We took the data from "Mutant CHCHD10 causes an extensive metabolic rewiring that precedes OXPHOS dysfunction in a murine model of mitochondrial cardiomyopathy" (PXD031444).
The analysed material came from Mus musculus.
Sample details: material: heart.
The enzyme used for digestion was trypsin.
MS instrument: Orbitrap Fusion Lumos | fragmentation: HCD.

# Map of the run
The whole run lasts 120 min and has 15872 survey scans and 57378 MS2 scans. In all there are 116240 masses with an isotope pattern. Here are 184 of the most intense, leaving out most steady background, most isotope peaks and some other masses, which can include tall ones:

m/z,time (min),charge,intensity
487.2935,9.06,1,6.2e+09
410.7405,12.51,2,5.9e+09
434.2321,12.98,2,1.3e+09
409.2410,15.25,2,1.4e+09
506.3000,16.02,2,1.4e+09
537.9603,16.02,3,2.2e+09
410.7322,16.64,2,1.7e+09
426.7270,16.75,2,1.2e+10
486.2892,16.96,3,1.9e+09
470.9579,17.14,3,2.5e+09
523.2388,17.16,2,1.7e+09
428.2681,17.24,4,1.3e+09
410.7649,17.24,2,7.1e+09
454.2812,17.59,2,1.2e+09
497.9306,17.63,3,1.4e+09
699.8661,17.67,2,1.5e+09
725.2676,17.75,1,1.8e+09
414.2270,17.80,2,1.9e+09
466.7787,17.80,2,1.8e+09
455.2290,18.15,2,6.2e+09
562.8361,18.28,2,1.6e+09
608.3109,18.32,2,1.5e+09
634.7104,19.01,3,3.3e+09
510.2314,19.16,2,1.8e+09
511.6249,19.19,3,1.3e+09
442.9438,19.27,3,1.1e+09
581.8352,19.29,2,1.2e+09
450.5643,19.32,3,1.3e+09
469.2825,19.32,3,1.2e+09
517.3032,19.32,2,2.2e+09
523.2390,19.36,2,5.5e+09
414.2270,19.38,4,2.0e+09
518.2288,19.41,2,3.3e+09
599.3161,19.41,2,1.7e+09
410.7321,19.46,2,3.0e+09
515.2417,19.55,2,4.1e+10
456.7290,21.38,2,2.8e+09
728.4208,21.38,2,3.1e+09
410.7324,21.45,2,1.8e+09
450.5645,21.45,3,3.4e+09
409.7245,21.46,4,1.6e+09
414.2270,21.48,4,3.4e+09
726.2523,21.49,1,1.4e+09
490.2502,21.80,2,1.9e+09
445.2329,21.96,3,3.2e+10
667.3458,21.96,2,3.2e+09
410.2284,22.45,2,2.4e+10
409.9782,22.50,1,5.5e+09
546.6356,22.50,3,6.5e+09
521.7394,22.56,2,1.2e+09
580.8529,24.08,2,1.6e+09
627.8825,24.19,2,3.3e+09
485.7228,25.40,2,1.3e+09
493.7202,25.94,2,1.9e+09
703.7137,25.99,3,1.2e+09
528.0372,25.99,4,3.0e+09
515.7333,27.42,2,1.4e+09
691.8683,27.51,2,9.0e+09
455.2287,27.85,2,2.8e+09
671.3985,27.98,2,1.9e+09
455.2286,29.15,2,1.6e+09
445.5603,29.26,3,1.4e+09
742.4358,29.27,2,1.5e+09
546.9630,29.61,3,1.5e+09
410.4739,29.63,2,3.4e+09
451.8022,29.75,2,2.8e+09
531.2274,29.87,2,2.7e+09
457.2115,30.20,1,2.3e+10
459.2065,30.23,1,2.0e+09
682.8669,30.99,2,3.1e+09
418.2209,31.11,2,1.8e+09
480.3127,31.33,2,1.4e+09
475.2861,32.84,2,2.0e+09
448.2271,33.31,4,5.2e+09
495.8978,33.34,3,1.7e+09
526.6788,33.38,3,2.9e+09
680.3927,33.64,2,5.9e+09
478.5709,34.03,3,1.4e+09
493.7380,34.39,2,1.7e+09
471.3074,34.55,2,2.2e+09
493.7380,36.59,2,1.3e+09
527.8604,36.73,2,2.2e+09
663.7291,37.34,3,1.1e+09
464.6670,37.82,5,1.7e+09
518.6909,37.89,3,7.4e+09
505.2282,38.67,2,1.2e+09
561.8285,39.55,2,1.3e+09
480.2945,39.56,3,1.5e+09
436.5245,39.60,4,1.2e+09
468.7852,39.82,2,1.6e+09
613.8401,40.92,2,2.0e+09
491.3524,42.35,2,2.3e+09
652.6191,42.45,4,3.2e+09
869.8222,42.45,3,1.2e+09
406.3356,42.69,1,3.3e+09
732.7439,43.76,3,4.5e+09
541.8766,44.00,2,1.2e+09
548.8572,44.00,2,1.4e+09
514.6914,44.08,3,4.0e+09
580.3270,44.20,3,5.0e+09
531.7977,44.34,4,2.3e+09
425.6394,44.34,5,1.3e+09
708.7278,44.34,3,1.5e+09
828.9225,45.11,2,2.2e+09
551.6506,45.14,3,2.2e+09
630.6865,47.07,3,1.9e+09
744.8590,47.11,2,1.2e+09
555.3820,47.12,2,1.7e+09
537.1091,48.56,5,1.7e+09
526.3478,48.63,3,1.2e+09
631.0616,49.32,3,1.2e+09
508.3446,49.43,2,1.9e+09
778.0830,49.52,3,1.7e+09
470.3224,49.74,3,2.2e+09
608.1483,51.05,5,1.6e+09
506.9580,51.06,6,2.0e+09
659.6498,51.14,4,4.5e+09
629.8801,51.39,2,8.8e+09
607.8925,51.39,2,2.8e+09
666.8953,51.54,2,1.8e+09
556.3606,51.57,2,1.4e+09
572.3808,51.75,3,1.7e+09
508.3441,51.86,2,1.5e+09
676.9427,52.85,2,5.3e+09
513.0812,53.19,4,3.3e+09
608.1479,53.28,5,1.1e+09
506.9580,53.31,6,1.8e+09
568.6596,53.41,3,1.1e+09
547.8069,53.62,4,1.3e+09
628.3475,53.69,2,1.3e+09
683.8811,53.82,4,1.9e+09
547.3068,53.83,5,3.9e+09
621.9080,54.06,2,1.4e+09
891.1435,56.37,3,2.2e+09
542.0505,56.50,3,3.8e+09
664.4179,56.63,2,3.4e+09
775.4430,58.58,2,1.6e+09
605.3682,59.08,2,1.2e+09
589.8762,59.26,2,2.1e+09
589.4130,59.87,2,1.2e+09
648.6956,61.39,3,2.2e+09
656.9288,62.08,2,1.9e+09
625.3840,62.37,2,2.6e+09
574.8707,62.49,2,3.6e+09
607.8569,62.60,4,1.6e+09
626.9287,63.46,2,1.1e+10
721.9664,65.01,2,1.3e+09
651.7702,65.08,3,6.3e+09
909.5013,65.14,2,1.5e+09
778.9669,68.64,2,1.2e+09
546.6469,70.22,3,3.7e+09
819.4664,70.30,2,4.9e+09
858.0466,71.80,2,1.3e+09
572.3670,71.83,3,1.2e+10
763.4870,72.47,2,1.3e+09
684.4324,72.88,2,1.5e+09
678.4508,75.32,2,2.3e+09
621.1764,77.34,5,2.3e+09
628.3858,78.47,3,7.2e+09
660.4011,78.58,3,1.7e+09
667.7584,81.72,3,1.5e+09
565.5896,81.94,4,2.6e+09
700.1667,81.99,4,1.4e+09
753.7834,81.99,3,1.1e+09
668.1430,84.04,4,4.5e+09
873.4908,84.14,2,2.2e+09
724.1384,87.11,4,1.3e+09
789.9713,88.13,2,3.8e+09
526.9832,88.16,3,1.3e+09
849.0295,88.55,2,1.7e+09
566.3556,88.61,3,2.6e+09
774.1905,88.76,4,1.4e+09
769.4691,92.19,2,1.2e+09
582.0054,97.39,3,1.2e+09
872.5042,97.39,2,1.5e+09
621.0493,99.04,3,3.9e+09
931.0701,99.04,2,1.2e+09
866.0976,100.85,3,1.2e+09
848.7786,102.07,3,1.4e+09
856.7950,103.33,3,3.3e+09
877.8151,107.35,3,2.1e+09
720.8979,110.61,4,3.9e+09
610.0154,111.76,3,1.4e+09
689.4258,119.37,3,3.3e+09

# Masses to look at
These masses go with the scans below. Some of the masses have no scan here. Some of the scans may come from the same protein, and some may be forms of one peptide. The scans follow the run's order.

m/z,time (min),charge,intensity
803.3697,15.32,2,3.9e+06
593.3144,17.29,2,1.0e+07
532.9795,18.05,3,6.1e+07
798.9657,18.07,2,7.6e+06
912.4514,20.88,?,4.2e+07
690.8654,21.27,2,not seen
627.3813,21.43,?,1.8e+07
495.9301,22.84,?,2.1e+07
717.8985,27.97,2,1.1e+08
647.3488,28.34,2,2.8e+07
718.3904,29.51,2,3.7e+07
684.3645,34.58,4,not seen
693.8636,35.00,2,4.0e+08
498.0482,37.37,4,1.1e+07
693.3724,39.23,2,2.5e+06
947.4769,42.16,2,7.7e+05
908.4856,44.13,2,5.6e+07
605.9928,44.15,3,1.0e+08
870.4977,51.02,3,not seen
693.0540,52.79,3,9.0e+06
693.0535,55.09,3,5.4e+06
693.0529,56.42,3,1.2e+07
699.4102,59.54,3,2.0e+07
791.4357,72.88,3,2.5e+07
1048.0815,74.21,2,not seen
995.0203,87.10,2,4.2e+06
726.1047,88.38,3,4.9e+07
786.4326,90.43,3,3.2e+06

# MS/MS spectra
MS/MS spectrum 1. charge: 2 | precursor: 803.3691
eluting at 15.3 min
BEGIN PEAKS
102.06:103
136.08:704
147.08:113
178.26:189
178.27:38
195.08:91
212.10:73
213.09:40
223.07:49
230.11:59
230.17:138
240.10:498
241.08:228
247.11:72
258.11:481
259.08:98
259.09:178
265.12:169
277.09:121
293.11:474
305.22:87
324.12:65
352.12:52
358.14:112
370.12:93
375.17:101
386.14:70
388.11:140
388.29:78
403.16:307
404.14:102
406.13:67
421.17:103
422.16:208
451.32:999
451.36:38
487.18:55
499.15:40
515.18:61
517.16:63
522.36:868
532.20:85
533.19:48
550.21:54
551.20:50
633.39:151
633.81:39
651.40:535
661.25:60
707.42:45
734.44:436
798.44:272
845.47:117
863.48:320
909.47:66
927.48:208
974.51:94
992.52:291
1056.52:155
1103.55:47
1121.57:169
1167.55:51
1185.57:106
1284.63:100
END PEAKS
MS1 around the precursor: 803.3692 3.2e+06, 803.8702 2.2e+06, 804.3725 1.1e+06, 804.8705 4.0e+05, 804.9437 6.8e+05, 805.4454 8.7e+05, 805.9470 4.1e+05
Putative IDs:
* EQYEEEM[+15.9949]EAK[+304.2071], 99%
From: Myosin-6 (Myh6, Q02566)
Fragment assignments: {"102.06": "a1", "136.08": "Y immonium", "230.11": "a2", "240.10": "b2-H2O", "241.08": "b2-NH3", "258.11": "b2", "259.08": "internal EM[+15.9949]-H2O", "259.09": "internal EE", "265.12": "internal YE-CO", "277.09": "internal EM[+15.9949]", "293.11": "internal YE", "305.22": "intact tag", "388.11": "internal EEM[+15.9949]-H2O", "403.16": "b3-H2O", "404.14": "b3-NH3", "406.13": "internal EEM[+15.9949]", "421.17": "b3", "422.16": "internal YEE", "451.32": "y1", "522.36": "y2", "532.20": "b4-H2O", "533.19": "b4-NH3", "550.21": "b4", "551.20": "internal YEEE", "633.39": "y3-H2O", "651.40": "y3", "661.25": "b5-H2O", "734.44": "y4-CH4SO", "798.44": "y4", "863.48": "y5-CH4SO", "909.47": "y5-H2O", "927.48": "y5", "992.52": "y6-CH4SO", "1056.52": "y6", "1121.57": "y7-CH4SO", "1167.55": "y7-H2O", "1185.57": "y7", "1284.63": "y8-CH4SO"}

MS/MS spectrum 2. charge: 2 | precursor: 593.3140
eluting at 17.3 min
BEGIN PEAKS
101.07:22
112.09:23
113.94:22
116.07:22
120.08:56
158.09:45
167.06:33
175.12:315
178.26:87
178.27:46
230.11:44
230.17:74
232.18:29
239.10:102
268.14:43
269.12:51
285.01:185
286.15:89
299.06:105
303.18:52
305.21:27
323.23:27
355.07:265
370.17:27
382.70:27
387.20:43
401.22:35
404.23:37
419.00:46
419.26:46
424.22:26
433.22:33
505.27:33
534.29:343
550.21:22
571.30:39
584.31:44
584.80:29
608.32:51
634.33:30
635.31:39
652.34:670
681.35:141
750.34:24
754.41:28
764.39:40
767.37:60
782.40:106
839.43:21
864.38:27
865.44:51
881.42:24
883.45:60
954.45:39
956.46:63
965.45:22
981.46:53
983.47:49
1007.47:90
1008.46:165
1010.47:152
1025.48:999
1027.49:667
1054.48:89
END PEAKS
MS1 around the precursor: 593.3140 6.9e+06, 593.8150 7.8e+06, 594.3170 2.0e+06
Putative IDs:
* [+304.2071]-NDFTTQR, 99%
From: Myosin-6 (Myh6, Q02566)
Fragment assignments: {"101.07": "Q immonium", "112.09": "R-NH3 immonium", "120.08": "F immonium", "158.09": "y1-NH3", "175.12": "y1", "286.15": "y2-NH3", "303.18": "y2", "305.21": "intact tag", "387.20": "y3-NH3", "404.23": "y3", "419.26": "b1", "505.27": "y4", "534.29": "b2", "584.31": "p-H2O^2+", "584.80": "p-NH3^2+", "634.33": "y5-H2O", "635.31": "y5-NH3", "652.34": "y5", "681.35": "b3", "750.34": "y6-NH3", "754.41": "a4", "764.39": "b4-H2O", "767.37": "y6", "782.40": "b4", "865.44": "b5-H2O", "883.45": "b5"}

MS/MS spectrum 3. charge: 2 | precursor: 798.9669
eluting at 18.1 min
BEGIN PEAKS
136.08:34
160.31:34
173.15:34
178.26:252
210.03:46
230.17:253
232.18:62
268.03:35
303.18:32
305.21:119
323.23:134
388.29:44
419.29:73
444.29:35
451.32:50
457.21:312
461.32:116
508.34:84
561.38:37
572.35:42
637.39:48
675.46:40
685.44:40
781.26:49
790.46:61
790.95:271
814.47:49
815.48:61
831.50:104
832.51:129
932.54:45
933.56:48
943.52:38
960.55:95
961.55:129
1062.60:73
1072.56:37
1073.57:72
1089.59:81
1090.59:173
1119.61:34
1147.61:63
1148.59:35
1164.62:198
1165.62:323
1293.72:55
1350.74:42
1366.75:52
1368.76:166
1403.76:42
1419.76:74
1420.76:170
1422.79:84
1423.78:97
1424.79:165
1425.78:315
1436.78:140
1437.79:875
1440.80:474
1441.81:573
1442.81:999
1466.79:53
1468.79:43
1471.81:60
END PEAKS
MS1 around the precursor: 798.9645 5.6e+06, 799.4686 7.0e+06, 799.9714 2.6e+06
Putative IDs:
* [+304.2071]-RQLEEEGK[+304.2071], 90%
From: Myosin-6 (Myh6, Q02566)
Fragment assignments: {"305.21": "intact tag", "451.32": "y1", "461.32": "b1", "508.34": "y2", "561.38": "a2", "572.35": "b2-NH3", "637.39": "y3", "685.44": "b3-NH3", "814.47": "b4-NH3", "831.50": "b4", "943.52": "b5-NH3", "960.55": "b5", "1072.56": "b6-NH3", "1089.59": "b6"}

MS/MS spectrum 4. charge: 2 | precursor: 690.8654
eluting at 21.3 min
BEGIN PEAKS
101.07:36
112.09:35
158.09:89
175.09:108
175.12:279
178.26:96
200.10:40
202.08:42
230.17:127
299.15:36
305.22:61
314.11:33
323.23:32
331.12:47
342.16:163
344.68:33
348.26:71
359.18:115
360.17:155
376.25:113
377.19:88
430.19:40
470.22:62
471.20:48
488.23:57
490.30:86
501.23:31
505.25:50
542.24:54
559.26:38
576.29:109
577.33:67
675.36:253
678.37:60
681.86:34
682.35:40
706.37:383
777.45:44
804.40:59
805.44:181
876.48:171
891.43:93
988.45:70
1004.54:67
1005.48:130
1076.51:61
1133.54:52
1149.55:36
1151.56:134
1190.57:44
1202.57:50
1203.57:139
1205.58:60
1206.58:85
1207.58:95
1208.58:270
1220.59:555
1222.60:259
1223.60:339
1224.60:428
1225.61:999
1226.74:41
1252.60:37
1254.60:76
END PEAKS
Putative IDs:
* [+304.2071]-ANSEVAQW[+15.9949]R, 90%
From: Myosin-6 (Myh6, Q02566) (or a close relative)
Fragment assignments: {"101.07": "Q immonium", "112.09": "R-NH3 immonium", "158.09": "y1-NH3", "175.12": "y1", "305.22": "intact tag", "331.12": "internal NSE", "348.26": "a1", "359.18": "y2-H2O", "360.17": "y2-NH3", "376.25": "b1", "377.19": "y2", "430.19": "internal NSEV", "488.23": "y3-NH3", "490.30": "b2", "505.25": "y3", "559.26": "y4-NH3", "576.29": "y4", "577.33": "b3", "675.36": "y5", "678.37": "a4", "681.86": "p-H2O^2+", "682.35": "p-NH3^2+", "706.37": "b4", "777.45": "a5", "804.40": "y6", "805.44": "b5", "876.48": "b6", "891.43": "y7", "988.45": "y8-NH3", "1004.54": "b7", "1005.48": "y8"}

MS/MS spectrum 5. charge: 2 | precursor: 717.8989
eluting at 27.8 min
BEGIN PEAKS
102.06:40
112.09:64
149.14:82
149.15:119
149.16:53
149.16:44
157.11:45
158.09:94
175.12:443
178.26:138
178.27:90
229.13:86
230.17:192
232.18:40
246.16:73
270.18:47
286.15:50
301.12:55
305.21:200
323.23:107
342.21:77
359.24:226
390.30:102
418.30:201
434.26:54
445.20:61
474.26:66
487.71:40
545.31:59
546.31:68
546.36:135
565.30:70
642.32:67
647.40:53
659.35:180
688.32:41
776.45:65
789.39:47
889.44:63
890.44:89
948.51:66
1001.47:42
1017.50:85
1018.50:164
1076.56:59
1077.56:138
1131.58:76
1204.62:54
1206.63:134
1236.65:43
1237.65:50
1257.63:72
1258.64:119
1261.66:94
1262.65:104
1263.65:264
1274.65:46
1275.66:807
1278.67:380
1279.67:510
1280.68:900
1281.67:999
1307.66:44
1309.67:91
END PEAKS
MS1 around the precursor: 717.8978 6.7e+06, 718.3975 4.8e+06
Putative IDs:
* [+304.2071]-LQTENGELAR, 99%
From: Myosin-6 (Myh6, Q02566)
Fragment assignments: {"102.06": "E immonium", "112.09": "R-NH3 immonium", "157.11": "y1-H2O", "158.09": "y1-NH3", "175.12": "y1", "229.13": "y2-NH3", "246.16": "y2", "301.12": "internal ENG", "305.21": "intact tag", "342.21": "y3-NH3", "359.24": "y3", "390.30": "a1", "418.30": "b1", "545.31": "y5", "546.36": "b2", "642.32": "y6-NH3", "647.40": "b3", "659.35": "y6", "776.45": "b4", "889.44": "y8", "1017.50": "y9", "1076.56": "b7"}

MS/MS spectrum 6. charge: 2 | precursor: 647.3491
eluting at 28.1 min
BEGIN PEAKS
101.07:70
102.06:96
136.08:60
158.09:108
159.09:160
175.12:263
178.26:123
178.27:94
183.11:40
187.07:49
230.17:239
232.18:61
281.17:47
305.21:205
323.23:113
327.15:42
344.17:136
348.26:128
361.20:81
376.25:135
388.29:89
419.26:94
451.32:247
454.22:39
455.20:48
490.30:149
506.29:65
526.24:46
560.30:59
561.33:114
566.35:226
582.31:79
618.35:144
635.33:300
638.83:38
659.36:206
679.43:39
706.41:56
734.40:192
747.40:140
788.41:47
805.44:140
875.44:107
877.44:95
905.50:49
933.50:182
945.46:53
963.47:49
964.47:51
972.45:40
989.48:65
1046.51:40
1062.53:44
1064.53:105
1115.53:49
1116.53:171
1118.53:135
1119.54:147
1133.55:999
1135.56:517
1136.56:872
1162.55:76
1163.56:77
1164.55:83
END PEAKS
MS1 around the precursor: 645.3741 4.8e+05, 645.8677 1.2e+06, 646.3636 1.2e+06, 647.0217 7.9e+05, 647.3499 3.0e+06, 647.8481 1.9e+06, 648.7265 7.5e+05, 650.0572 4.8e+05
Putative IDs:
* [+304.2071]-NSEVAQWR, 99%
From: Myosin-6 (Myh6, Q02566) (or a close relative)
Fragment assignments: {"101.07": "Q immonium", "102.06": "E immonium", "158.09": "y1-NH3", "159.09": "W immonium", "175.12": "y1", "305.21": "intact tag", "344.17": "y2-NH3", "361.20": "y2", "419.26": "b1", "506.29": "b2", "560.30": "y4", "635.33": "b3", "638.83": "p-NH3^2+", "659.36": "y5", "706.41": "a4", "734.40": "b4", "788.41": "y6", "805.44": "b5", "875.44": "y7", "905.50": "a6", "933.50": "b6"}

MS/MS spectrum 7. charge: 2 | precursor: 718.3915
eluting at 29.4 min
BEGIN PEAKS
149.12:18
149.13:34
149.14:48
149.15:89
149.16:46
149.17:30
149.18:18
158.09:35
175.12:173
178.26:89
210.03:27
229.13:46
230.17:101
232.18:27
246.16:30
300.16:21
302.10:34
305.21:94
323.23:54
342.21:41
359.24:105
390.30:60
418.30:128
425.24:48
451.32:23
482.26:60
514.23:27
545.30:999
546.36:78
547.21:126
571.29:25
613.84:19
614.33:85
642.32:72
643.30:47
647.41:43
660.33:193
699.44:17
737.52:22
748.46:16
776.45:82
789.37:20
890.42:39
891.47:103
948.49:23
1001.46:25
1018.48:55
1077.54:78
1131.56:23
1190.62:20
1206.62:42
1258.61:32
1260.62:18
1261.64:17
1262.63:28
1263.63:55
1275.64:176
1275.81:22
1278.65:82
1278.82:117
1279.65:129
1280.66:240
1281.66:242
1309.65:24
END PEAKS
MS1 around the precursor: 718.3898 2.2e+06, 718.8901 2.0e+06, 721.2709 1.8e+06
Relative to scan 5, the neutral mass is about 0.99 Da heavier. Shared peaks include that scan's b1, b2, b3, b4, y1, y2, y3 and y5. Shifted by that mass: that scan's b7 to 1077.54, y6 to 660.33, y8 to 890.42, y9 to 1018.48.
Putative IDs:
* [+304.2071]-LQTEN[+0.9840]GELAR, 99%
From: Myosin-6 (Myh6, Q02566)
Fragment assignments: {"158.09": "y1-NH3", "175.12": "y1", "229.13": "y2-NH3", "246.16": "y2", "300.16": "internal GEL", "302.10": "internal EN[+0.9840]G", "305.21": "intact tag", "342.21": "y3-NH3", "359.24": "y3", "390.30": "a1", "418.30": "b1", "545.30": "y5", "546.36": "b2", "642.32": "y6-H2O", "643.30": "y6-NH3", "647.41": "b3", "660.33": "y6", "748.46": "a4", "776.45": "b4", "789.37": "y7", "890.42": "y8", "891.47": "b5", "948.49": "b6", "1001.46": "y9-NH3", "1018.48": "y9", "1077.54": "b7", "1190.62": "b8"}

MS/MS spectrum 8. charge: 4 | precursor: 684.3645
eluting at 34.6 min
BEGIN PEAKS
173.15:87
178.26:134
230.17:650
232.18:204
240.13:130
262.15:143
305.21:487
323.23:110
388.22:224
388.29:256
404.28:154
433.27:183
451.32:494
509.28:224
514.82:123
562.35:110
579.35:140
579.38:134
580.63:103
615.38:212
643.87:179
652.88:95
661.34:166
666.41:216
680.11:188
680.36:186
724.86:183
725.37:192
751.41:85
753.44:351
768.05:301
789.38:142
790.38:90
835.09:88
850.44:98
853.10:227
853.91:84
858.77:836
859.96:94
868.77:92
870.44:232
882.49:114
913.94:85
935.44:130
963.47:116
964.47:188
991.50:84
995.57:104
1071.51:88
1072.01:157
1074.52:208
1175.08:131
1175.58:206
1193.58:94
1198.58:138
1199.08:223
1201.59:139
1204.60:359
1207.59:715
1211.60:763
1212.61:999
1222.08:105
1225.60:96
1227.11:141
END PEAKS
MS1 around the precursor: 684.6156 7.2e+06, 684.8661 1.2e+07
Putative IDs: unknown

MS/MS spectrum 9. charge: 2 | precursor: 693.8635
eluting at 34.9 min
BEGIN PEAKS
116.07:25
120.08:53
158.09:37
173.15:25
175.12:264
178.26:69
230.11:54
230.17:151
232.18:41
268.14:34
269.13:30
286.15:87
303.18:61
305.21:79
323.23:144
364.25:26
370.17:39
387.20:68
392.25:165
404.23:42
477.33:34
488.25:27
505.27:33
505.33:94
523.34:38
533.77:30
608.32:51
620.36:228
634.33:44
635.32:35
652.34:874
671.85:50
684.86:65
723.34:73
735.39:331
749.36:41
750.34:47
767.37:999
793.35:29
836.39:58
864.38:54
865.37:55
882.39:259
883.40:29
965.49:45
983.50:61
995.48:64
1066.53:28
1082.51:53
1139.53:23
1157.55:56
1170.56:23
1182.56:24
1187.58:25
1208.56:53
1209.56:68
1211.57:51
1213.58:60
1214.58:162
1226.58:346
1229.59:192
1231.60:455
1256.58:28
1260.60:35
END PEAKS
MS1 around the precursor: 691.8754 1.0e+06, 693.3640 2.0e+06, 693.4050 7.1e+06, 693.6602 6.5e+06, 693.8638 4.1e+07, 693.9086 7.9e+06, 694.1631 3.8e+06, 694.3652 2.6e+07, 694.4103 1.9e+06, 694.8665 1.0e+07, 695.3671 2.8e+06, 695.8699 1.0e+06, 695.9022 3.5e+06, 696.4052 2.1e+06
Relative to scan 2, this peptide measures about 201.10 Da heavier. Recurring here: scan 2's y1, y2, y3, y4, y5 and y6. Moved by the same mass: that scan's b1 to 620.36 (b3 here), b2 to 735.39 (b4 here), b4 to 983.50 (b6 here).
Putative IDs:
* [+304.2071]-SLN[+0.9840]DFTTQR, 99%
From: Myosin-6 (Myh6, Q02566)
Fragment assignments: {"120.08": "F immonium", "158.09": "y1-NH3", "175.12": "y1", "230.11": "internal TQ", "286.15": "y2-NH3", "303.18": "y2", "305.21": "intact tag", "364.25": "a1", "387.20": "y3-NH3", "392.25": "b1", "404.23": "y3", "477.33": "a2", "488.25": "y4-NH3", "505.27": "y4", "505.33": "b2", "620.36": "b3", "634.33": "y5-H2O", "635.32": "y5-NH3", "652.34": "y5", "684.86": "p-H2O^2+", "735.39": "b4", "749.36": "y6-H2O", "750.34": "y6-NH3", "767.37": "y6", "864.38": "y7-H2O", "865.37": "y7-NH3", "965.49": "b6-H2O", "983.50": "b6", "995.48": "y8", "1066.53": "b7-H2O"}

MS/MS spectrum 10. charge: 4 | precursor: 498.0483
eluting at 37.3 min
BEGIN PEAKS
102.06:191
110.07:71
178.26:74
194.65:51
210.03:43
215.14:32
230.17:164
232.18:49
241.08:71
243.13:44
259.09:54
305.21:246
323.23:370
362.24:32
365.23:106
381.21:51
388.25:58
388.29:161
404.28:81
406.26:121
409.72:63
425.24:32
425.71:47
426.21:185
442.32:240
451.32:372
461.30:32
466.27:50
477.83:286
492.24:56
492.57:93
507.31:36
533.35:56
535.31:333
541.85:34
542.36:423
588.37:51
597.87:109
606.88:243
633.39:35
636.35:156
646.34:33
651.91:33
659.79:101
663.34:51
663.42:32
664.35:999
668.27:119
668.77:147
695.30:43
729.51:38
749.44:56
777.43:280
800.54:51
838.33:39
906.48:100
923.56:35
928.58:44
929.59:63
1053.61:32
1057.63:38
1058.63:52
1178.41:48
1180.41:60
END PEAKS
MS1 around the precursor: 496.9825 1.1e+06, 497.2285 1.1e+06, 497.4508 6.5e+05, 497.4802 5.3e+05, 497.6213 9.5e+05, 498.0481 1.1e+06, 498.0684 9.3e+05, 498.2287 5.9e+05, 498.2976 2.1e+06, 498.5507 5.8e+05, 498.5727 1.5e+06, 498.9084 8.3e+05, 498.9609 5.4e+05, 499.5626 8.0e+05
Putative IDs:
* [+304.2071]-TEELEEAK[+304.2071]K[+304.2071], 99%
From: Myosin-6 (Myh6, Q02566) (or a close relative)
Fragment assignments: {"102.06": "E immonium", "215.14": "internal EL-CO", "241.08": "internal EE-H2O", "243.13": "internal EL", "259.09": "internal EE", "305.21": "intact tag", "406.26": "b1", "442.32": "y2^2+", "451.32": "y1", "477.83": "y3^2+", "507.31": "a2", "533.35": "y4-H2O^2+", "535.31": "b2", "542.36": "y4^2+", "597.87": "y5-H2O^2+", "606.88": "y5^2+", "633.39": "internal EAK[+304.2071]", "636.35": "a3", "646.34": "b3-H2O", "663.42": "y6^2+", "664.35": "b3", "749.44": "a4", "777.43": "b4", "906.48": "b5"}

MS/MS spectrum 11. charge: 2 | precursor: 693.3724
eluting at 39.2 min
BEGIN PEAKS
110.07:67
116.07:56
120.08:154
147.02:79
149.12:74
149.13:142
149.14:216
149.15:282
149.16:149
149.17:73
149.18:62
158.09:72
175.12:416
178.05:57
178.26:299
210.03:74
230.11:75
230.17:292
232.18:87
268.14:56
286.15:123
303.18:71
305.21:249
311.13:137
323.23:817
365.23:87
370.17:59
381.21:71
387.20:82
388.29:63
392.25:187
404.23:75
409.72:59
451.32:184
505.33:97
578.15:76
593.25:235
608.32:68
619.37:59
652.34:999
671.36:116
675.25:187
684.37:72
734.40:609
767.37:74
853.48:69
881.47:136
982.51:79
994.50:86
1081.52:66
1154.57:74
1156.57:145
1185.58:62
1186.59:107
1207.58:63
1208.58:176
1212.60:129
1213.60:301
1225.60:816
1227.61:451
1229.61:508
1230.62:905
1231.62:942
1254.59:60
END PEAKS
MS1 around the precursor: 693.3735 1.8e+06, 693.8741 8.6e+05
Relative to scan 9, this peptide measures about 0.98 Da lighter. Shared peaks include that scan's b1, b2, y1, y2, y3, y5 and y6. Moved by the same mass: that scan's b3 to 619.37, b4 to 734.40, b6 to 982.51, y8 to 994.50.
Putative IDs:
* [+304.2071]-SLNDFTTQR, 99%
From: Myosin-6 (Myh6, Q02566)
Fragment assignments: {"120.08": "F immonium", "158.09": "y1-NH3", "175.12": "y1", "286.15": "y2-NH3", "303.18": "y2", "305.21": "intact tag", "387.20": "y3-NH3", "392.25": "b1", "404.23": "y3", "505.33": "b2", "619.37": "b3", "652.34": "y5", "684.37": "p-H2O^2+", "734.40": "b4", "767.37": "y6", "853.48": "a5", "881.47": "b5", "982.51": "b6", "994.50": "y8"}

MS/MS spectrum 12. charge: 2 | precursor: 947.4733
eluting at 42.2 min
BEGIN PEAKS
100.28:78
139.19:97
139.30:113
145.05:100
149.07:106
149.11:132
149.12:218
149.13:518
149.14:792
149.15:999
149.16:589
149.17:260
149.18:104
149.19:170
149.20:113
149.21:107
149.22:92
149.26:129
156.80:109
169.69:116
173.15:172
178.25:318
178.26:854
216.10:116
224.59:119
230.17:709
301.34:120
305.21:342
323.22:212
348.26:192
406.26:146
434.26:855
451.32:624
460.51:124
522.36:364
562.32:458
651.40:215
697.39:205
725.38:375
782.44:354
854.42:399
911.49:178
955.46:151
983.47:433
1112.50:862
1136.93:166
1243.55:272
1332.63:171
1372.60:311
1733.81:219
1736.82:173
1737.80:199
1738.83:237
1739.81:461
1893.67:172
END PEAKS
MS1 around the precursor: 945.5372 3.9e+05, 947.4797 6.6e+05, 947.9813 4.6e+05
Against scan 1, this peptide measures about 288.21 Da heavier. Shared peaks include scan 1's y1, y2 and y3.
Putative IDs:
* [+304.2071]-EQYEEEMEAK[+304.2071], 99%
From: Myosin-6 (Myh6, Q02566)
Fragment assignments: {"305.21": "intact tag", "406.26": "a1", "434.26": "b1", "451.32": "y1", "522.36": "y2", "562.32": "b2", "651.40": "y3", "697.39": "a3", "725.38": "b3", "782.44": "y4", "854.42": "b4", "911.49": "y5", "983.47": "b5", "1112.50": "b6", "1243.55": "b7", "1332.63": "y8", "1372.60": "b8"}

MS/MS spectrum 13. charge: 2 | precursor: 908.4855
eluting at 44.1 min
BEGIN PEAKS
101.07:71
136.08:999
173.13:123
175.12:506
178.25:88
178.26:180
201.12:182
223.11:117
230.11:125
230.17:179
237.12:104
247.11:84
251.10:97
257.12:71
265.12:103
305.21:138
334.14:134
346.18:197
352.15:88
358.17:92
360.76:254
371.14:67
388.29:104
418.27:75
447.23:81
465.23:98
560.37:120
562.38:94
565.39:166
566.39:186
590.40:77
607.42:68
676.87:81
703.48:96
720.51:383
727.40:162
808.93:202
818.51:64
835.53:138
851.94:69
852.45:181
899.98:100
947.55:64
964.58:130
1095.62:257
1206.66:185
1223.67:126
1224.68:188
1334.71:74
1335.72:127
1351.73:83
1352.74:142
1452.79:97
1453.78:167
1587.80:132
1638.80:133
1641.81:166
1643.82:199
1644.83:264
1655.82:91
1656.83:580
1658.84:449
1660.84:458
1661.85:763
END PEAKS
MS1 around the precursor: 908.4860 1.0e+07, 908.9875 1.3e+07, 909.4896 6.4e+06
Putative IDs:
* LSYTQQMEDLK[+304.2071]R, 99%
From: Myosin-6 (Myh6, Q02566)
Fragment assignments: {"101.07": "Q immonium", "136.08": "Y immonium", "173.13": "a2", "175.12": "y1", "201.12": "b2", "305.21": "intact tag", "334.14": "internal SYT-H2O", "346.18": "b3-H2O", "352.15": "internal SYT", "358.17": "internal TQQ", "447.23": "b4-H2O", "465.23": "b4", "590.40": "y2-NH3", "607.42": "y2", "703.48": "y3-NH3", "720.51": "y3", "818.51": "y4-NH3", "835.53": "y4", "851.94": "y11^2+", "899.98": "p-NH3^2+", "947.55": "y5-NH3", "964.58": "y5", "1095.62": "y6", "1206.66": "y7-NH3", "1223.67": "y7", "1224.68": "y7 isotope", "1334.71": "y8-NH3", "1351.73": "y8", "1452.79": "y9", "1453.78": "y9 isotope"}

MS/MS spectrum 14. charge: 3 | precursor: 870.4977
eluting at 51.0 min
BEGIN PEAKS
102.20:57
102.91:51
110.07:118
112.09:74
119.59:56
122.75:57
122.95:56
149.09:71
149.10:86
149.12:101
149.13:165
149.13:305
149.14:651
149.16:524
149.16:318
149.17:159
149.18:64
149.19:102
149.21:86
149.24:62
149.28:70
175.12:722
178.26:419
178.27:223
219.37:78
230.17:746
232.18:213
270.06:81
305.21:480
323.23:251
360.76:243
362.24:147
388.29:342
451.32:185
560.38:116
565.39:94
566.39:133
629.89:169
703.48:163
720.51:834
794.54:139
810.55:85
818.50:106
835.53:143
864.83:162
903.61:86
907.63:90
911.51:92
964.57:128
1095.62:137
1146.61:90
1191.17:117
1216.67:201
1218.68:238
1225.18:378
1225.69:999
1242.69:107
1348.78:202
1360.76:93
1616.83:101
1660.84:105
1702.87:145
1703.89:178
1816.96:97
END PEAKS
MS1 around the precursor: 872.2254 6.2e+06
Relative to scan 13, the neutral mass is about 793.51 Da heavier. Shared peaks include that scan's y1, y3, y4, y5 and y6.
Putative IDs:
* [+304.2071]-GK[+304.2071]LSYTQQMEDLK[+304.2071]R, 90%
From: Myosin-6 (Myh6, Q02566)
Fragment assignments: {"112.09": "R-NH3 immonium", "175.12": "y1", "305.21": "intact tag", "360.76": "y3^2+", "362.24": "b1", "629.89": "b6^2+", "703.48": "y3-NH3", "720.51": "y3", "794.54": "b2", "818.50": "y4-NH3", "835.53": "y4", "864.83": "p-NH3^3+", "907.63": "b3", "964.57": "y5", "1095.62": "y6", "1702.87": "y11"}

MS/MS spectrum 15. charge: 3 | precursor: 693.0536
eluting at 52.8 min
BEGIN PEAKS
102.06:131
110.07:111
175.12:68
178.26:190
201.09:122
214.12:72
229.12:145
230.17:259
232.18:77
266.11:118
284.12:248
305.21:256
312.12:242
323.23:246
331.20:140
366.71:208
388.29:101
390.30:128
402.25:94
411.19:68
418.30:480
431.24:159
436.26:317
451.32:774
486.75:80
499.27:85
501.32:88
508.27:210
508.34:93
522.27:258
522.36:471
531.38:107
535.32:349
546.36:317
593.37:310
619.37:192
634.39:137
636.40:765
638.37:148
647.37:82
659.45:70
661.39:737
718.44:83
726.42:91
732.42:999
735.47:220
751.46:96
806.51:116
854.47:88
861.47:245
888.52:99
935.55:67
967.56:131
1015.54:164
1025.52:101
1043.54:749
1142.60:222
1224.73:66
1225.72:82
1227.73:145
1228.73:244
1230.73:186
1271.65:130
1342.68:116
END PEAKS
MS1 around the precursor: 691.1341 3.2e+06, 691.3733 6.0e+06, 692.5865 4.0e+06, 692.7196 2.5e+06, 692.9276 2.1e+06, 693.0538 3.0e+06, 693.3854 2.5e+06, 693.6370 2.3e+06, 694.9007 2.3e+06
Putative IDs:
* [+304.2071]-LQDAEE[-18.0106]AVEAVNAK[+304.2071], 90%
From: Myosin-6 (Myh6, Q02566) (or a close relative)
Fragment assignments: {"102.06": "E immonium", "201.09": "internal AE", "214.12": "internal VN", "229.12": "internal VE", "305.21": "intact tag", "312.12": "internal AEE[-18.0106]", "390.30": "a1", "411.19": "internal EE[-18.0106]AV", "418.30": "b1", "451.32": "y1", "522.36": "y2", "546.36": "b2", "619.37": "y3-NH3", "636.40": "y3", "661.39": "b3", "718.44": "y4-NH3", "732.42": "b4", "735.47": "y4", "806.51": "y5", "861.47": "b5", "935.55": "y6", "1015.54": "a7", "1025.52": "b7-H2O", "1043.54": "b7", "1142.60": "b8", "1271.65": "b9", "1342.68": "b10"}

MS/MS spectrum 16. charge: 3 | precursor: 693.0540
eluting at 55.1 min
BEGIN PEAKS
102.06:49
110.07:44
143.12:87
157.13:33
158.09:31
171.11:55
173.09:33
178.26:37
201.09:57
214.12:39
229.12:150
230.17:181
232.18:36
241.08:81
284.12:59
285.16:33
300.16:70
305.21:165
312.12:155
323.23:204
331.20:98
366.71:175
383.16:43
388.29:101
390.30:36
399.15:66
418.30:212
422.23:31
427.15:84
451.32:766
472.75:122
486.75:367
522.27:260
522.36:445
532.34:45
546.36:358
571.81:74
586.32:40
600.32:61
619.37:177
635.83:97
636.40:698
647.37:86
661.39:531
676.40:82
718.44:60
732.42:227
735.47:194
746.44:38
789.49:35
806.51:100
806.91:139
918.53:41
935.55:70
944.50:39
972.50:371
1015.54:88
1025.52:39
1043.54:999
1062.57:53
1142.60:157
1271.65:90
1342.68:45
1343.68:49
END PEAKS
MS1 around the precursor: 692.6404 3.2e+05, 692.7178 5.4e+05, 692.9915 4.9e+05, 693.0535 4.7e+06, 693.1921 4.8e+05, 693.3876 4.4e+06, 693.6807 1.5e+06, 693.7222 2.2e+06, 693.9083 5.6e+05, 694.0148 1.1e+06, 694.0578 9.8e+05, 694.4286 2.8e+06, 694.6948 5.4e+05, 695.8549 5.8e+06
Same precursor as scan 15, but 2 min later. A modification may sit on another residue here, which would move the fragments between the two sites. Shared peaks include that scan's b9, b10, y1, y2, y3, y4, y5 and y6.
Putative IDs:
* [+304.2071]-LQDAE[-18.0106]EAVEAVNAK[+304.2071], 80%
* [+304.2071]-LQDAEE[-18.0106]AVEAVNAK[+304.2071], 10%
The doubt is over which residue is modified.
From: Myosin-6 (Myh6, Q02566) (or a close relative)
Fragment assignments for the leading candidate: {"102.06": "E immonium", "143.12": "internal AV-CO", "171.11": "internal AV", "173.09": "internal EA-CO", "201.09": "internal EA", "214.12": "internal VN", "229.12": "internal VE", "241.08": "internal E[-18.0106]E", "285.16": "internal AVN", "300.16": "internal EAV", "305.21": "intact tag", "312.12": "internal AE[-18.0106]E", "383.16": "internal AE[-18.0106]EA", "390.30": "a1", "418.30": "b1", "427.15": "internal DAE[-18.0106]E", "451.32": "y1", "522.36": "y2", "546.36": "b2", "619.37": "y3-NH3", "636.40": "y3", "661.39": "b3", "718.44": "y4-NH3", "732.42": "b4", "735.47": "y4", "789.49": "y5-NH3", "806.51": "y5", "918.53": "y6-NH3", "935.55": "y6", "944.50": "a6", "972.50": "b6", "1015.54": "a7", "1025.52": "b7-H2O", "1043.54": "b7", "1142.60": "b8", "1271.65": "b9", "1342.68": "b10", "1343.68": "b10 isotope"}

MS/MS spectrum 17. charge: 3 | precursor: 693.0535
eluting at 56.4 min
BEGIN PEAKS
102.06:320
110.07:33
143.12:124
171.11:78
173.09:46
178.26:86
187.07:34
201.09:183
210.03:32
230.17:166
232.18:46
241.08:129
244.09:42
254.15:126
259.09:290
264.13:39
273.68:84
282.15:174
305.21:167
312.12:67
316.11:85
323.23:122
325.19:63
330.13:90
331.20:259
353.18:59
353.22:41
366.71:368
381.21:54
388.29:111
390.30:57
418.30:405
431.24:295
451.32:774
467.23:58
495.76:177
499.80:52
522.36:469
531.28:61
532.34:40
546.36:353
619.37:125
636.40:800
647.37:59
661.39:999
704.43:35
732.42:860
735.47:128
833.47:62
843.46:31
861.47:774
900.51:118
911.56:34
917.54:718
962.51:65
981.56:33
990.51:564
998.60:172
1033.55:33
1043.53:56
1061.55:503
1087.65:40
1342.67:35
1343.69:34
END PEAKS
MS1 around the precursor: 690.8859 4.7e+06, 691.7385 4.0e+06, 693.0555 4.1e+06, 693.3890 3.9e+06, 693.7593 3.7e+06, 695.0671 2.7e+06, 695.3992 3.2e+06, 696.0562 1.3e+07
The same precursor as scan 15, but 4 min later. A modification may sit on another residue here, which would move the fragments between the two sites. Recurring here: that scan's b3, b4, b5, b10, y1, y2, y3 and y4.
Putative IDs:
* [+304.2071]-LQDAEEAVE[-18.0106]AVNAK[+304.2071], 90%
From: Myosin-6 (Myh6, Q02566) (or a close relative)
Fragment assignments: {"102.06": "E immonium", "143.12": "internal AV-CO", "171.11": "internal AV", "173.09": "internal AE-CO", "187.07": "internal DA", "201.09": "internal AE", "241.08": "internal EE-H2O", "244.09": "internal QD", "259.09": "internal EE", "264.13": "internal AVE[-18.0106]-H2O", "282.15": "internal AVE[-18.0106]", "305.21": "intact tag", "312.12": "internal AEE-H2O", "316.11": "internal DAE", "330.13": "internal AEE", "353.18": "internal AVE[-18.0106]A", "381.21": "internal VE[-18.0106]AV", "390.30": "a1", "418.30": "b1", "451.32": "y1", "499.80": "y7-H2O^2+", "522.36": "y2", "546.36": "b2", "619.37": "y3-NH3", "636.40": "y3", "661.39": "b3", "704.43": "a4", "732.42": "b4", "735.47": "y4", "833.47": "a5", "843.46": "b5-H2O", "861.47": "b5", "900.51": "y6-NH3", "917.54": "y6", "962.51": "a6", "990.51": "b6", "998.60": "y7-H2O", "1033.55": "a7", "1043.53": "b7-H2O", "1061.55": "b7", "1087.65": "y8", "1342.67": "b10"}

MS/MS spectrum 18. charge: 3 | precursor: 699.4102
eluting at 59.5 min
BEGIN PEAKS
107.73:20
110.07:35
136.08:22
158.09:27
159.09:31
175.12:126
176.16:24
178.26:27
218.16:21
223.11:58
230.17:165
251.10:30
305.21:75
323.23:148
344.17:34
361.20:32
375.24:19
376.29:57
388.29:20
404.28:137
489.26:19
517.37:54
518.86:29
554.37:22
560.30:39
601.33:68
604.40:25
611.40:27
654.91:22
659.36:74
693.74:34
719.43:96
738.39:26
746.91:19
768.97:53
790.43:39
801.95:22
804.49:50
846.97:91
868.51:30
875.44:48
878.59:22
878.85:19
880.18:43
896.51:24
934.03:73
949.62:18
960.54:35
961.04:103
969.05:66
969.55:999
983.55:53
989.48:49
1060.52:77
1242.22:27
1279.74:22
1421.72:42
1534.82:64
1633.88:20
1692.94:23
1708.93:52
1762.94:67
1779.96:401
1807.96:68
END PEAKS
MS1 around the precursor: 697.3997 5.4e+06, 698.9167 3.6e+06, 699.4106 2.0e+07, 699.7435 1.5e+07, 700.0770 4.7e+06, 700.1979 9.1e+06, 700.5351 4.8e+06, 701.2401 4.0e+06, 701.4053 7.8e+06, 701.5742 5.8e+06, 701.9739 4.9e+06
Against scan 6, the neutral mass is about 802.53 Da heavier. The peaks in common include that scan's y1, y2, y4, y5 and y7.
Putative IDs:
* [+304.2071]-VLSK[+304.2071]ANSEVAQWR, 99%
From: Myosin-6 (Myh6, Q02566) (or a close relative)
Fragment assignments: {"158.09": "y1-NH3", "159.09": "W immonium", "175.12": "y1", "305.21": "intact tag", "344.17": "y2-NH3", "361.20": "y2", "376.29": "a1", "404.28": "b1", "489.26": "y3", "517.37": "b2", "518.86": "b4^2+", "554.37": "b5^2+", "560.30": "y4", "604.40": "b3", "611.40": "b6^2+", "654.91": "b7^2+", "659.36": "y5", "693.74": "p-NH3^3+", "719.43": "b8^2+", "746.91": "y10^2+", "768.97": "b9^2+", "790.43": "y11^2+", "804.49": "b10^2+", "846.97": "y12^2+", "868.51": "b11^2+", "875.44": "y7", "989.48": "y8", "1060.52": "y9", "1692.94": "y12"}

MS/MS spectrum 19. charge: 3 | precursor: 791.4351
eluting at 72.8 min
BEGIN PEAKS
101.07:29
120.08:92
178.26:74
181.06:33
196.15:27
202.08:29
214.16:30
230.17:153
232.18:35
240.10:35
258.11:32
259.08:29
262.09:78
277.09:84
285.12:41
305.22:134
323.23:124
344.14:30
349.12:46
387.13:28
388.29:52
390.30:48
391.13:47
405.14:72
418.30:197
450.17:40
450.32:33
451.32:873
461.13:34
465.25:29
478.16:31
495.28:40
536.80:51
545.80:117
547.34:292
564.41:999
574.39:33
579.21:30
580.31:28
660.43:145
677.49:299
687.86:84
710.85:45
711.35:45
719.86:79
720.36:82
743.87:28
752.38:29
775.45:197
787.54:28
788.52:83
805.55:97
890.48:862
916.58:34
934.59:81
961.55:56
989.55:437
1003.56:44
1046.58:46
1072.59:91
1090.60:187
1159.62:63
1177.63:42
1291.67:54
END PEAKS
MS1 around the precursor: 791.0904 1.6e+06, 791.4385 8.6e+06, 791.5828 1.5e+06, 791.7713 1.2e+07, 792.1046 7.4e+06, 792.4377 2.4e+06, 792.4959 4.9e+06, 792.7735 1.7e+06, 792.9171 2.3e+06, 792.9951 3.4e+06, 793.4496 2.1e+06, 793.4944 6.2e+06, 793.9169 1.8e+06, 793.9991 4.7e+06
Putative IDs:
* [+304.2071]-LELDDVTSNM[+15.9949]EQIIK[+304.2071], 99%
From: Myosin-6 (Myh6, Q02566) (or a close relative)
Fragment assignments: {"101.07": "Q immonium", "202.08": "internal SN", "240.10": "internal EQ-H2O", "258.11": "internal EQ", "259.08": "internal M[+15.9949]E-H2O", "262.09": "internal NM[+15.9949]", "277.09": "internal M[+15.9949]E", "305.22": "intact tag", "344.14": "internal LDD", "349.12": "internal SNM[+15.9949]", "387.13": "internal M[+15.9949]EQ-H2O", "390.30": "a1", "391.13": "internal NM[+15.9949]E", "405.14": "internal M[+15.9949]EQ", "418.30": "b1", "450.17": "internal TSNM[+15.9949]", "451.32": "y1", "478.16": "internal SNM[+15.9949]E", "547.34": "b2", "564.41": "y2", "660.43": "b3", "677.49": "y3", "775.45": "b4", "787.54": "y4-H2O", "788.52": "y4-NH3", "805.55": "y4", "890.48": "b5", "916.58": "y5-H2O", "934.59": "y5", "961.55": "a6", "989.55": "b6", "1072.59": "b7-H2O", "1090.60": "b7", "1159.62": "b8-H2O", "1177.63": "b8", "1291.67": "b9"}

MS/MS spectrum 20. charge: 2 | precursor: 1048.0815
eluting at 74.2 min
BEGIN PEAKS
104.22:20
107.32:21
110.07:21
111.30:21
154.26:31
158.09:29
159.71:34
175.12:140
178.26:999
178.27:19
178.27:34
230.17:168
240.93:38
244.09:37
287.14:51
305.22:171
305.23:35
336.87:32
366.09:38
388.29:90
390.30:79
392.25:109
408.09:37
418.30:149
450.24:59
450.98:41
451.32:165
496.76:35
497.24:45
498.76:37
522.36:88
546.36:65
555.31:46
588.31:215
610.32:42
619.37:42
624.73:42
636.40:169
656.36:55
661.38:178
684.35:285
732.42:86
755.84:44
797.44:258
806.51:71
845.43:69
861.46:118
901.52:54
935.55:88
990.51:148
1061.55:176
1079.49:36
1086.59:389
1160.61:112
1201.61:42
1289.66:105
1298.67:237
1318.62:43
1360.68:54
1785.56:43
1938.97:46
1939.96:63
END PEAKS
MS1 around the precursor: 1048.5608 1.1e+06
Compared with scan 15, this peptide measures about 18.01 Da heavier. Recurring here: scan 15's b3, b4, b5, y1, y2, y3, y5 and y6. Moved by the same mass: that scan's b7 to 1061.55, b8 to 1160.61, b9 to 1289.66, b10 to 1360.68.
Putative IDs:
* [+304.2071]-LQDAEEAVEAVNAK[+304.2071], 99%
From: Myosin-6 (Myh6, Q02566) (or a close relative)
Fragment assignments: {"305.22": "intact tag", "390.30": "a1", "418.30": "b1", "451.32": "y1", "522.36": "y2", "546.36": "b2", "619.37": "y3-NH3", "636.40": "y3", "661.38": "b3", "732.42": "b4", "806.51": "y5", "861.46": "b5", "935.55": "y6", "990.51": "b6", "1061.55": "b7", "1160.61": "b8", "1289.66": "b9", "1360.68": "b10"}

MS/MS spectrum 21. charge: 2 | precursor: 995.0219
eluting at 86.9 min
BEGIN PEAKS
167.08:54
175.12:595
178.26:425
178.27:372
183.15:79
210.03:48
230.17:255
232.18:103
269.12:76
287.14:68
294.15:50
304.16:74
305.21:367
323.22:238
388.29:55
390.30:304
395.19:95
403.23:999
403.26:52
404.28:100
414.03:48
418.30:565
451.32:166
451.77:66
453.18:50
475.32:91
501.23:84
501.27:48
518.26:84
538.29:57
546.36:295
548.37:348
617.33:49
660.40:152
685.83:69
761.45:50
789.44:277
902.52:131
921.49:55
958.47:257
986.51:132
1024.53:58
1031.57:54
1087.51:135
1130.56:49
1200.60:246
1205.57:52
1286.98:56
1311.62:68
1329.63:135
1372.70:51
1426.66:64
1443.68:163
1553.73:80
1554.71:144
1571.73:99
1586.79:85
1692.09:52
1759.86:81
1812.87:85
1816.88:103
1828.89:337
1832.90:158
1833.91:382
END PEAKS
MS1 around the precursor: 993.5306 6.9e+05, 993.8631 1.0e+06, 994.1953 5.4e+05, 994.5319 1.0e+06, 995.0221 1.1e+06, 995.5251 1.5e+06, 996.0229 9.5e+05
Putative IDs:
* [+304.2071]-LQNEIED[-18.0106]LMVDVER, 85%
From: Myosin-6 (Myh6, Q02566) (or a close relative)
Fragment assignments: {"175.12": "y1", "287.14": "y2-NH3", "304.16": "y2", "305.21": "intact tag", "390.30": "a1", "403.23": "y3", "418.30": "b1", "501.23": "y4-NH3", "518.26": "y4", "546.36": "b2", "617.33": "y5", "660.40": "b3", "761.45": "a4", "789.44": "b4", "902.52": "b5", "958.47": "y8", "986.51": "p-NH3^2+", "1031.57": "b6", "1087.51": "y9", "1200.60": "y10", "1311.62": "y11-H2O", "1329.63": "y11", "1372.70": "b9", "1426.66": "y12-NH3", "1443.68": "y12", "1553.73": "y13-H2O", "1554.71": "y13-NH3", "1571.73": "y13", "1586.79": "b11"}

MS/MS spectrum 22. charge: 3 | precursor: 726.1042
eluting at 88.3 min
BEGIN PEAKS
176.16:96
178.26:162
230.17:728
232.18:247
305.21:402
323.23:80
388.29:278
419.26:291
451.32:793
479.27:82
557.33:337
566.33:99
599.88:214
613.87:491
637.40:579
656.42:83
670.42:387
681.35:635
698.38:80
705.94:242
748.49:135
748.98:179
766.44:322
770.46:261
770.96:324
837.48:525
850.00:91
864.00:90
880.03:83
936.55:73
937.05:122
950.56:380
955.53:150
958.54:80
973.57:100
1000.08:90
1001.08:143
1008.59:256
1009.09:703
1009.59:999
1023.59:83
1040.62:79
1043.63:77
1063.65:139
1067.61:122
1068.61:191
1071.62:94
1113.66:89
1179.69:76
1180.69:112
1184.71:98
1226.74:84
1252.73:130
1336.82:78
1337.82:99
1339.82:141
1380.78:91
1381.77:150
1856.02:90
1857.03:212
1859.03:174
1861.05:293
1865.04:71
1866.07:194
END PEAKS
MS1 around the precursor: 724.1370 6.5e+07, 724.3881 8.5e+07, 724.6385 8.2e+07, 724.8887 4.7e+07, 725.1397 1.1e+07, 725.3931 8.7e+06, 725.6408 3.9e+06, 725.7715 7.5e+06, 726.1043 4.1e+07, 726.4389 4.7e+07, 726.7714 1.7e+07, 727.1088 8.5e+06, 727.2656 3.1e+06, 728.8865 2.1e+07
Putative IDs:
* [+304.2071]-NFDK[+304.2071]ILAEWK[+304.2071], 99%
From: Myosin-6 (Myh6, Q02566) (or a close relative)
Fragment assignments: {"305.21": "intact tag", "419.26": "b1", "451.32": "y1", "557.33": "b4^2+", "566.33": "b2", "613.87": "b5^2+", "637.40": "y2", "670.42": "b6^2+", "681.35": "b3", "705.94": "b7^2+", "766.44": "y3", "770.46": "b8^2+", "770.96": "b8^2+ isotope", "837.48": "y4", "950.56": "y5", "1063.65": "y6", "1113.66": "b4", "1226.74": "b5", "1339.82": "b6"}

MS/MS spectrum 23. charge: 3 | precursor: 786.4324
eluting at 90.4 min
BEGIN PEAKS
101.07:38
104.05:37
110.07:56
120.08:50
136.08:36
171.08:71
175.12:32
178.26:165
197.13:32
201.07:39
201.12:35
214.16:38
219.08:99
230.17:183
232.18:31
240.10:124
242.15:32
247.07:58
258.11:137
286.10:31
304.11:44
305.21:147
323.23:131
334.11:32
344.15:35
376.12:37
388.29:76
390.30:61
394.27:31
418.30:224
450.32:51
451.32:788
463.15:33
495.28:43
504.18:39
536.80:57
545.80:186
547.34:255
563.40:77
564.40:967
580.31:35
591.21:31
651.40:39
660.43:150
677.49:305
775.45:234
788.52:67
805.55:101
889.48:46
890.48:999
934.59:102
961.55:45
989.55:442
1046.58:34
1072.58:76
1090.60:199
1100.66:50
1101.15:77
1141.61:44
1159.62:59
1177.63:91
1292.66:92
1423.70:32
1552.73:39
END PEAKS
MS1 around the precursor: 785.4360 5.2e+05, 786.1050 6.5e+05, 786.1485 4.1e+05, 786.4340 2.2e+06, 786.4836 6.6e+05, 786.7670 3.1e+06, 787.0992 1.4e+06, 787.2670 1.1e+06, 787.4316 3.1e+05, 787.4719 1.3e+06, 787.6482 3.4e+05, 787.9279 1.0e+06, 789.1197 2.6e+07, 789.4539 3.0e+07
Compared with scan 19, this peptide measures about 15.01 Da lighter. The peaks in common include that scan's b6, b7, b8, y1, y2, y3, y4 and y5.
Putative IDs:
* [+304.2071]-LELDDVTSN[+0.9840]MEQIIK[+304.2071], 98%
From: Myosin-6 (Myh6, Q02566) (or a close relative)
Fragment assignments: {"101.07": "Q immonium", "104.05": "M immonium", "201.12": "internal VT", "214.16": "internal QI-CO", "219.08": "internal N[+0.9840]M-CO", "240.10": "internal EQ-H2O", "242.15": "internal QI", "247.07": "internal N[+0.9840]M", "258.11": "internal EQ", "286.10": "internal TSN[+0.9840]-H2O", "304.11": "internal TSN[+0.9840]", "305.21": "intact tag", "334.11": "internal SN[+0.9840]M", "344.15": "internal LDD", "376.12": "internal N[+0.9840]ME", "390.30": "a1", "418.30": "b1", "451.32": "y1", "463.15": "internal SN[+0.9840]ME", "504.18": "internal N[+0.9840]MEQ", "547.34": "b2", "564.40": "y2", "660.43": "b3", "677.49": "y3", "775.45": "b4", "788.52": "y4-NH3", "805.55": "y4", "890.48": "b5", "934.59": "y5", "961.55": "a6", "989.55": "b6", "1072.58": "b7-H2O", "1090.60": "b7", "1159.62": "b8-H2O", "1177.63": "b8", "1292.66": "b9", "1423.70": "b10", "1552.73": "b11"}

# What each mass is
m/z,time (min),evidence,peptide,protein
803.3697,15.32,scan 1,EQYEEEM[+15.9949]EAK[+304.2071],Myh6
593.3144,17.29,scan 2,[+304.2071]-NDFTTQR,Myh6
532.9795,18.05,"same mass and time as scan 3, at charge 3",[+304.2071]-RQLEEEGK[+304.2071],Myh6
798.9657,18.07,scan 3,[+304.2071]-RQLEEEGK[+304.2071],Myh6
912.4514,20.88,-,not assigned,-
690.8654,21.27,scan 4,[+304.2071]-ANSEVAQW[+15.9949]R,Myh6 (or a close relative)
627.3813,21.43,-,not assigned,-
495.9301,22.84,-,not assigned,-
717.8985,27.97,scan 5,[+304.2071]-LQTENGELAR,Myh6
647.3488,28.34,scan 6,[+304.2071]-NSEVAQWR,Myh6 (or a close relative)
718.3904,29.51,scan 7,[+304.2071]-LQTEN[+0.9840]GELAR,Myh6
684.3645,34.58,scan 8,not assigned,-
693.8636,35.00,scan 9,[+304.2071]-SLN[+0.9840]DFTTQR,Myh6
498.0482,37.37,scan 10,[+304.2071]-TEELEEAK[+304.2071]K[+304.2071],Myh6 (or a close relative)
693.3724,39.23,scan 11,[+304.2071]-SLNDFTTQR,Myh6
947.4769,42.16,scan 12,[+304.2071]-EQYEEEMEAK[+304.2071],Myh6
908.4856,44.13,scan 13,LSYTQQMEDLK[+304.2071]R,Myh6
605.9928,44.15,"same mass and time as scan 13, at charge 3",LSYTQQMEDLK[+304.2071]R,Myh6
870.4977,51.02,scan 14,[+304.2071]-GK[+304.2071]LSYTQQMEDLK[+304.2071]R,Myh6
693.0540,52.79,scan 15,[+304.2071]-LQDAEE[-18.0106]AVEAVNAK[+304.2071],Myh6 (or a close relative)
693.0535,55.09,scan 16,[+304.2071]-LQDAE[-18.0106]EAVEAVNAK[+304.2071] (site uncertain),Myh6 (or a close relative)
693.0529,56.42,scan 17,[+304.2071]-LQDAEEAVE[-18.0106]AVNAK[+304.2071],Myh6 (or a close relative)
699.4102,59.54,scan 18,[+304.2071]-VLSK[+304.2071]ANSEVAQWR,Myh6 (or a close relative)
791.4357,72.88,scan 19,[+304.2071]-LELDDVTSNM[+15.9949]EQIIK[+304.2071],Myh6 (or a close relative)
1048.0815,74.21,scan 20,[+304.2071]-LQDAEEAVEAVNAK[+304.2071],Myh6 (or a close relative)
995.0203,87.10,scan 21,[+304.2071]-LQNEIED[-18.0106]LMVDVER,Myh6 (or a close relative)
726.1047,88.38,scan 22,[+304.2071]-NFDK[+304.2071]ILAEWK[+304.2071],Myh6 (or a close relative)
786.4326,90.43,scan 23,[+304.2071]-LELDDVTSN[+0.9840]MEQIIK[+304.2071],Myh6 (or a close relative)

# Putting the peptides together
- Scans 1, 2, 3, 4, 5, 6, 7, 9, 10, 11, 12, 13, 14, 15, 16, 17, 18, 19, 20, 21, 22 and 23: 15 peptides of Myosin-6 (Myh6, Q02566). These scans cover residues 1228-1242, 1271-1279, 1282-1291, 1306-1326, 1347-1356, 1362-1374, 1385-1393, 1399-1412, 1423-1436 and 1450-1459 of its 1938 residues. 8 of the peptides could also come from a close relative.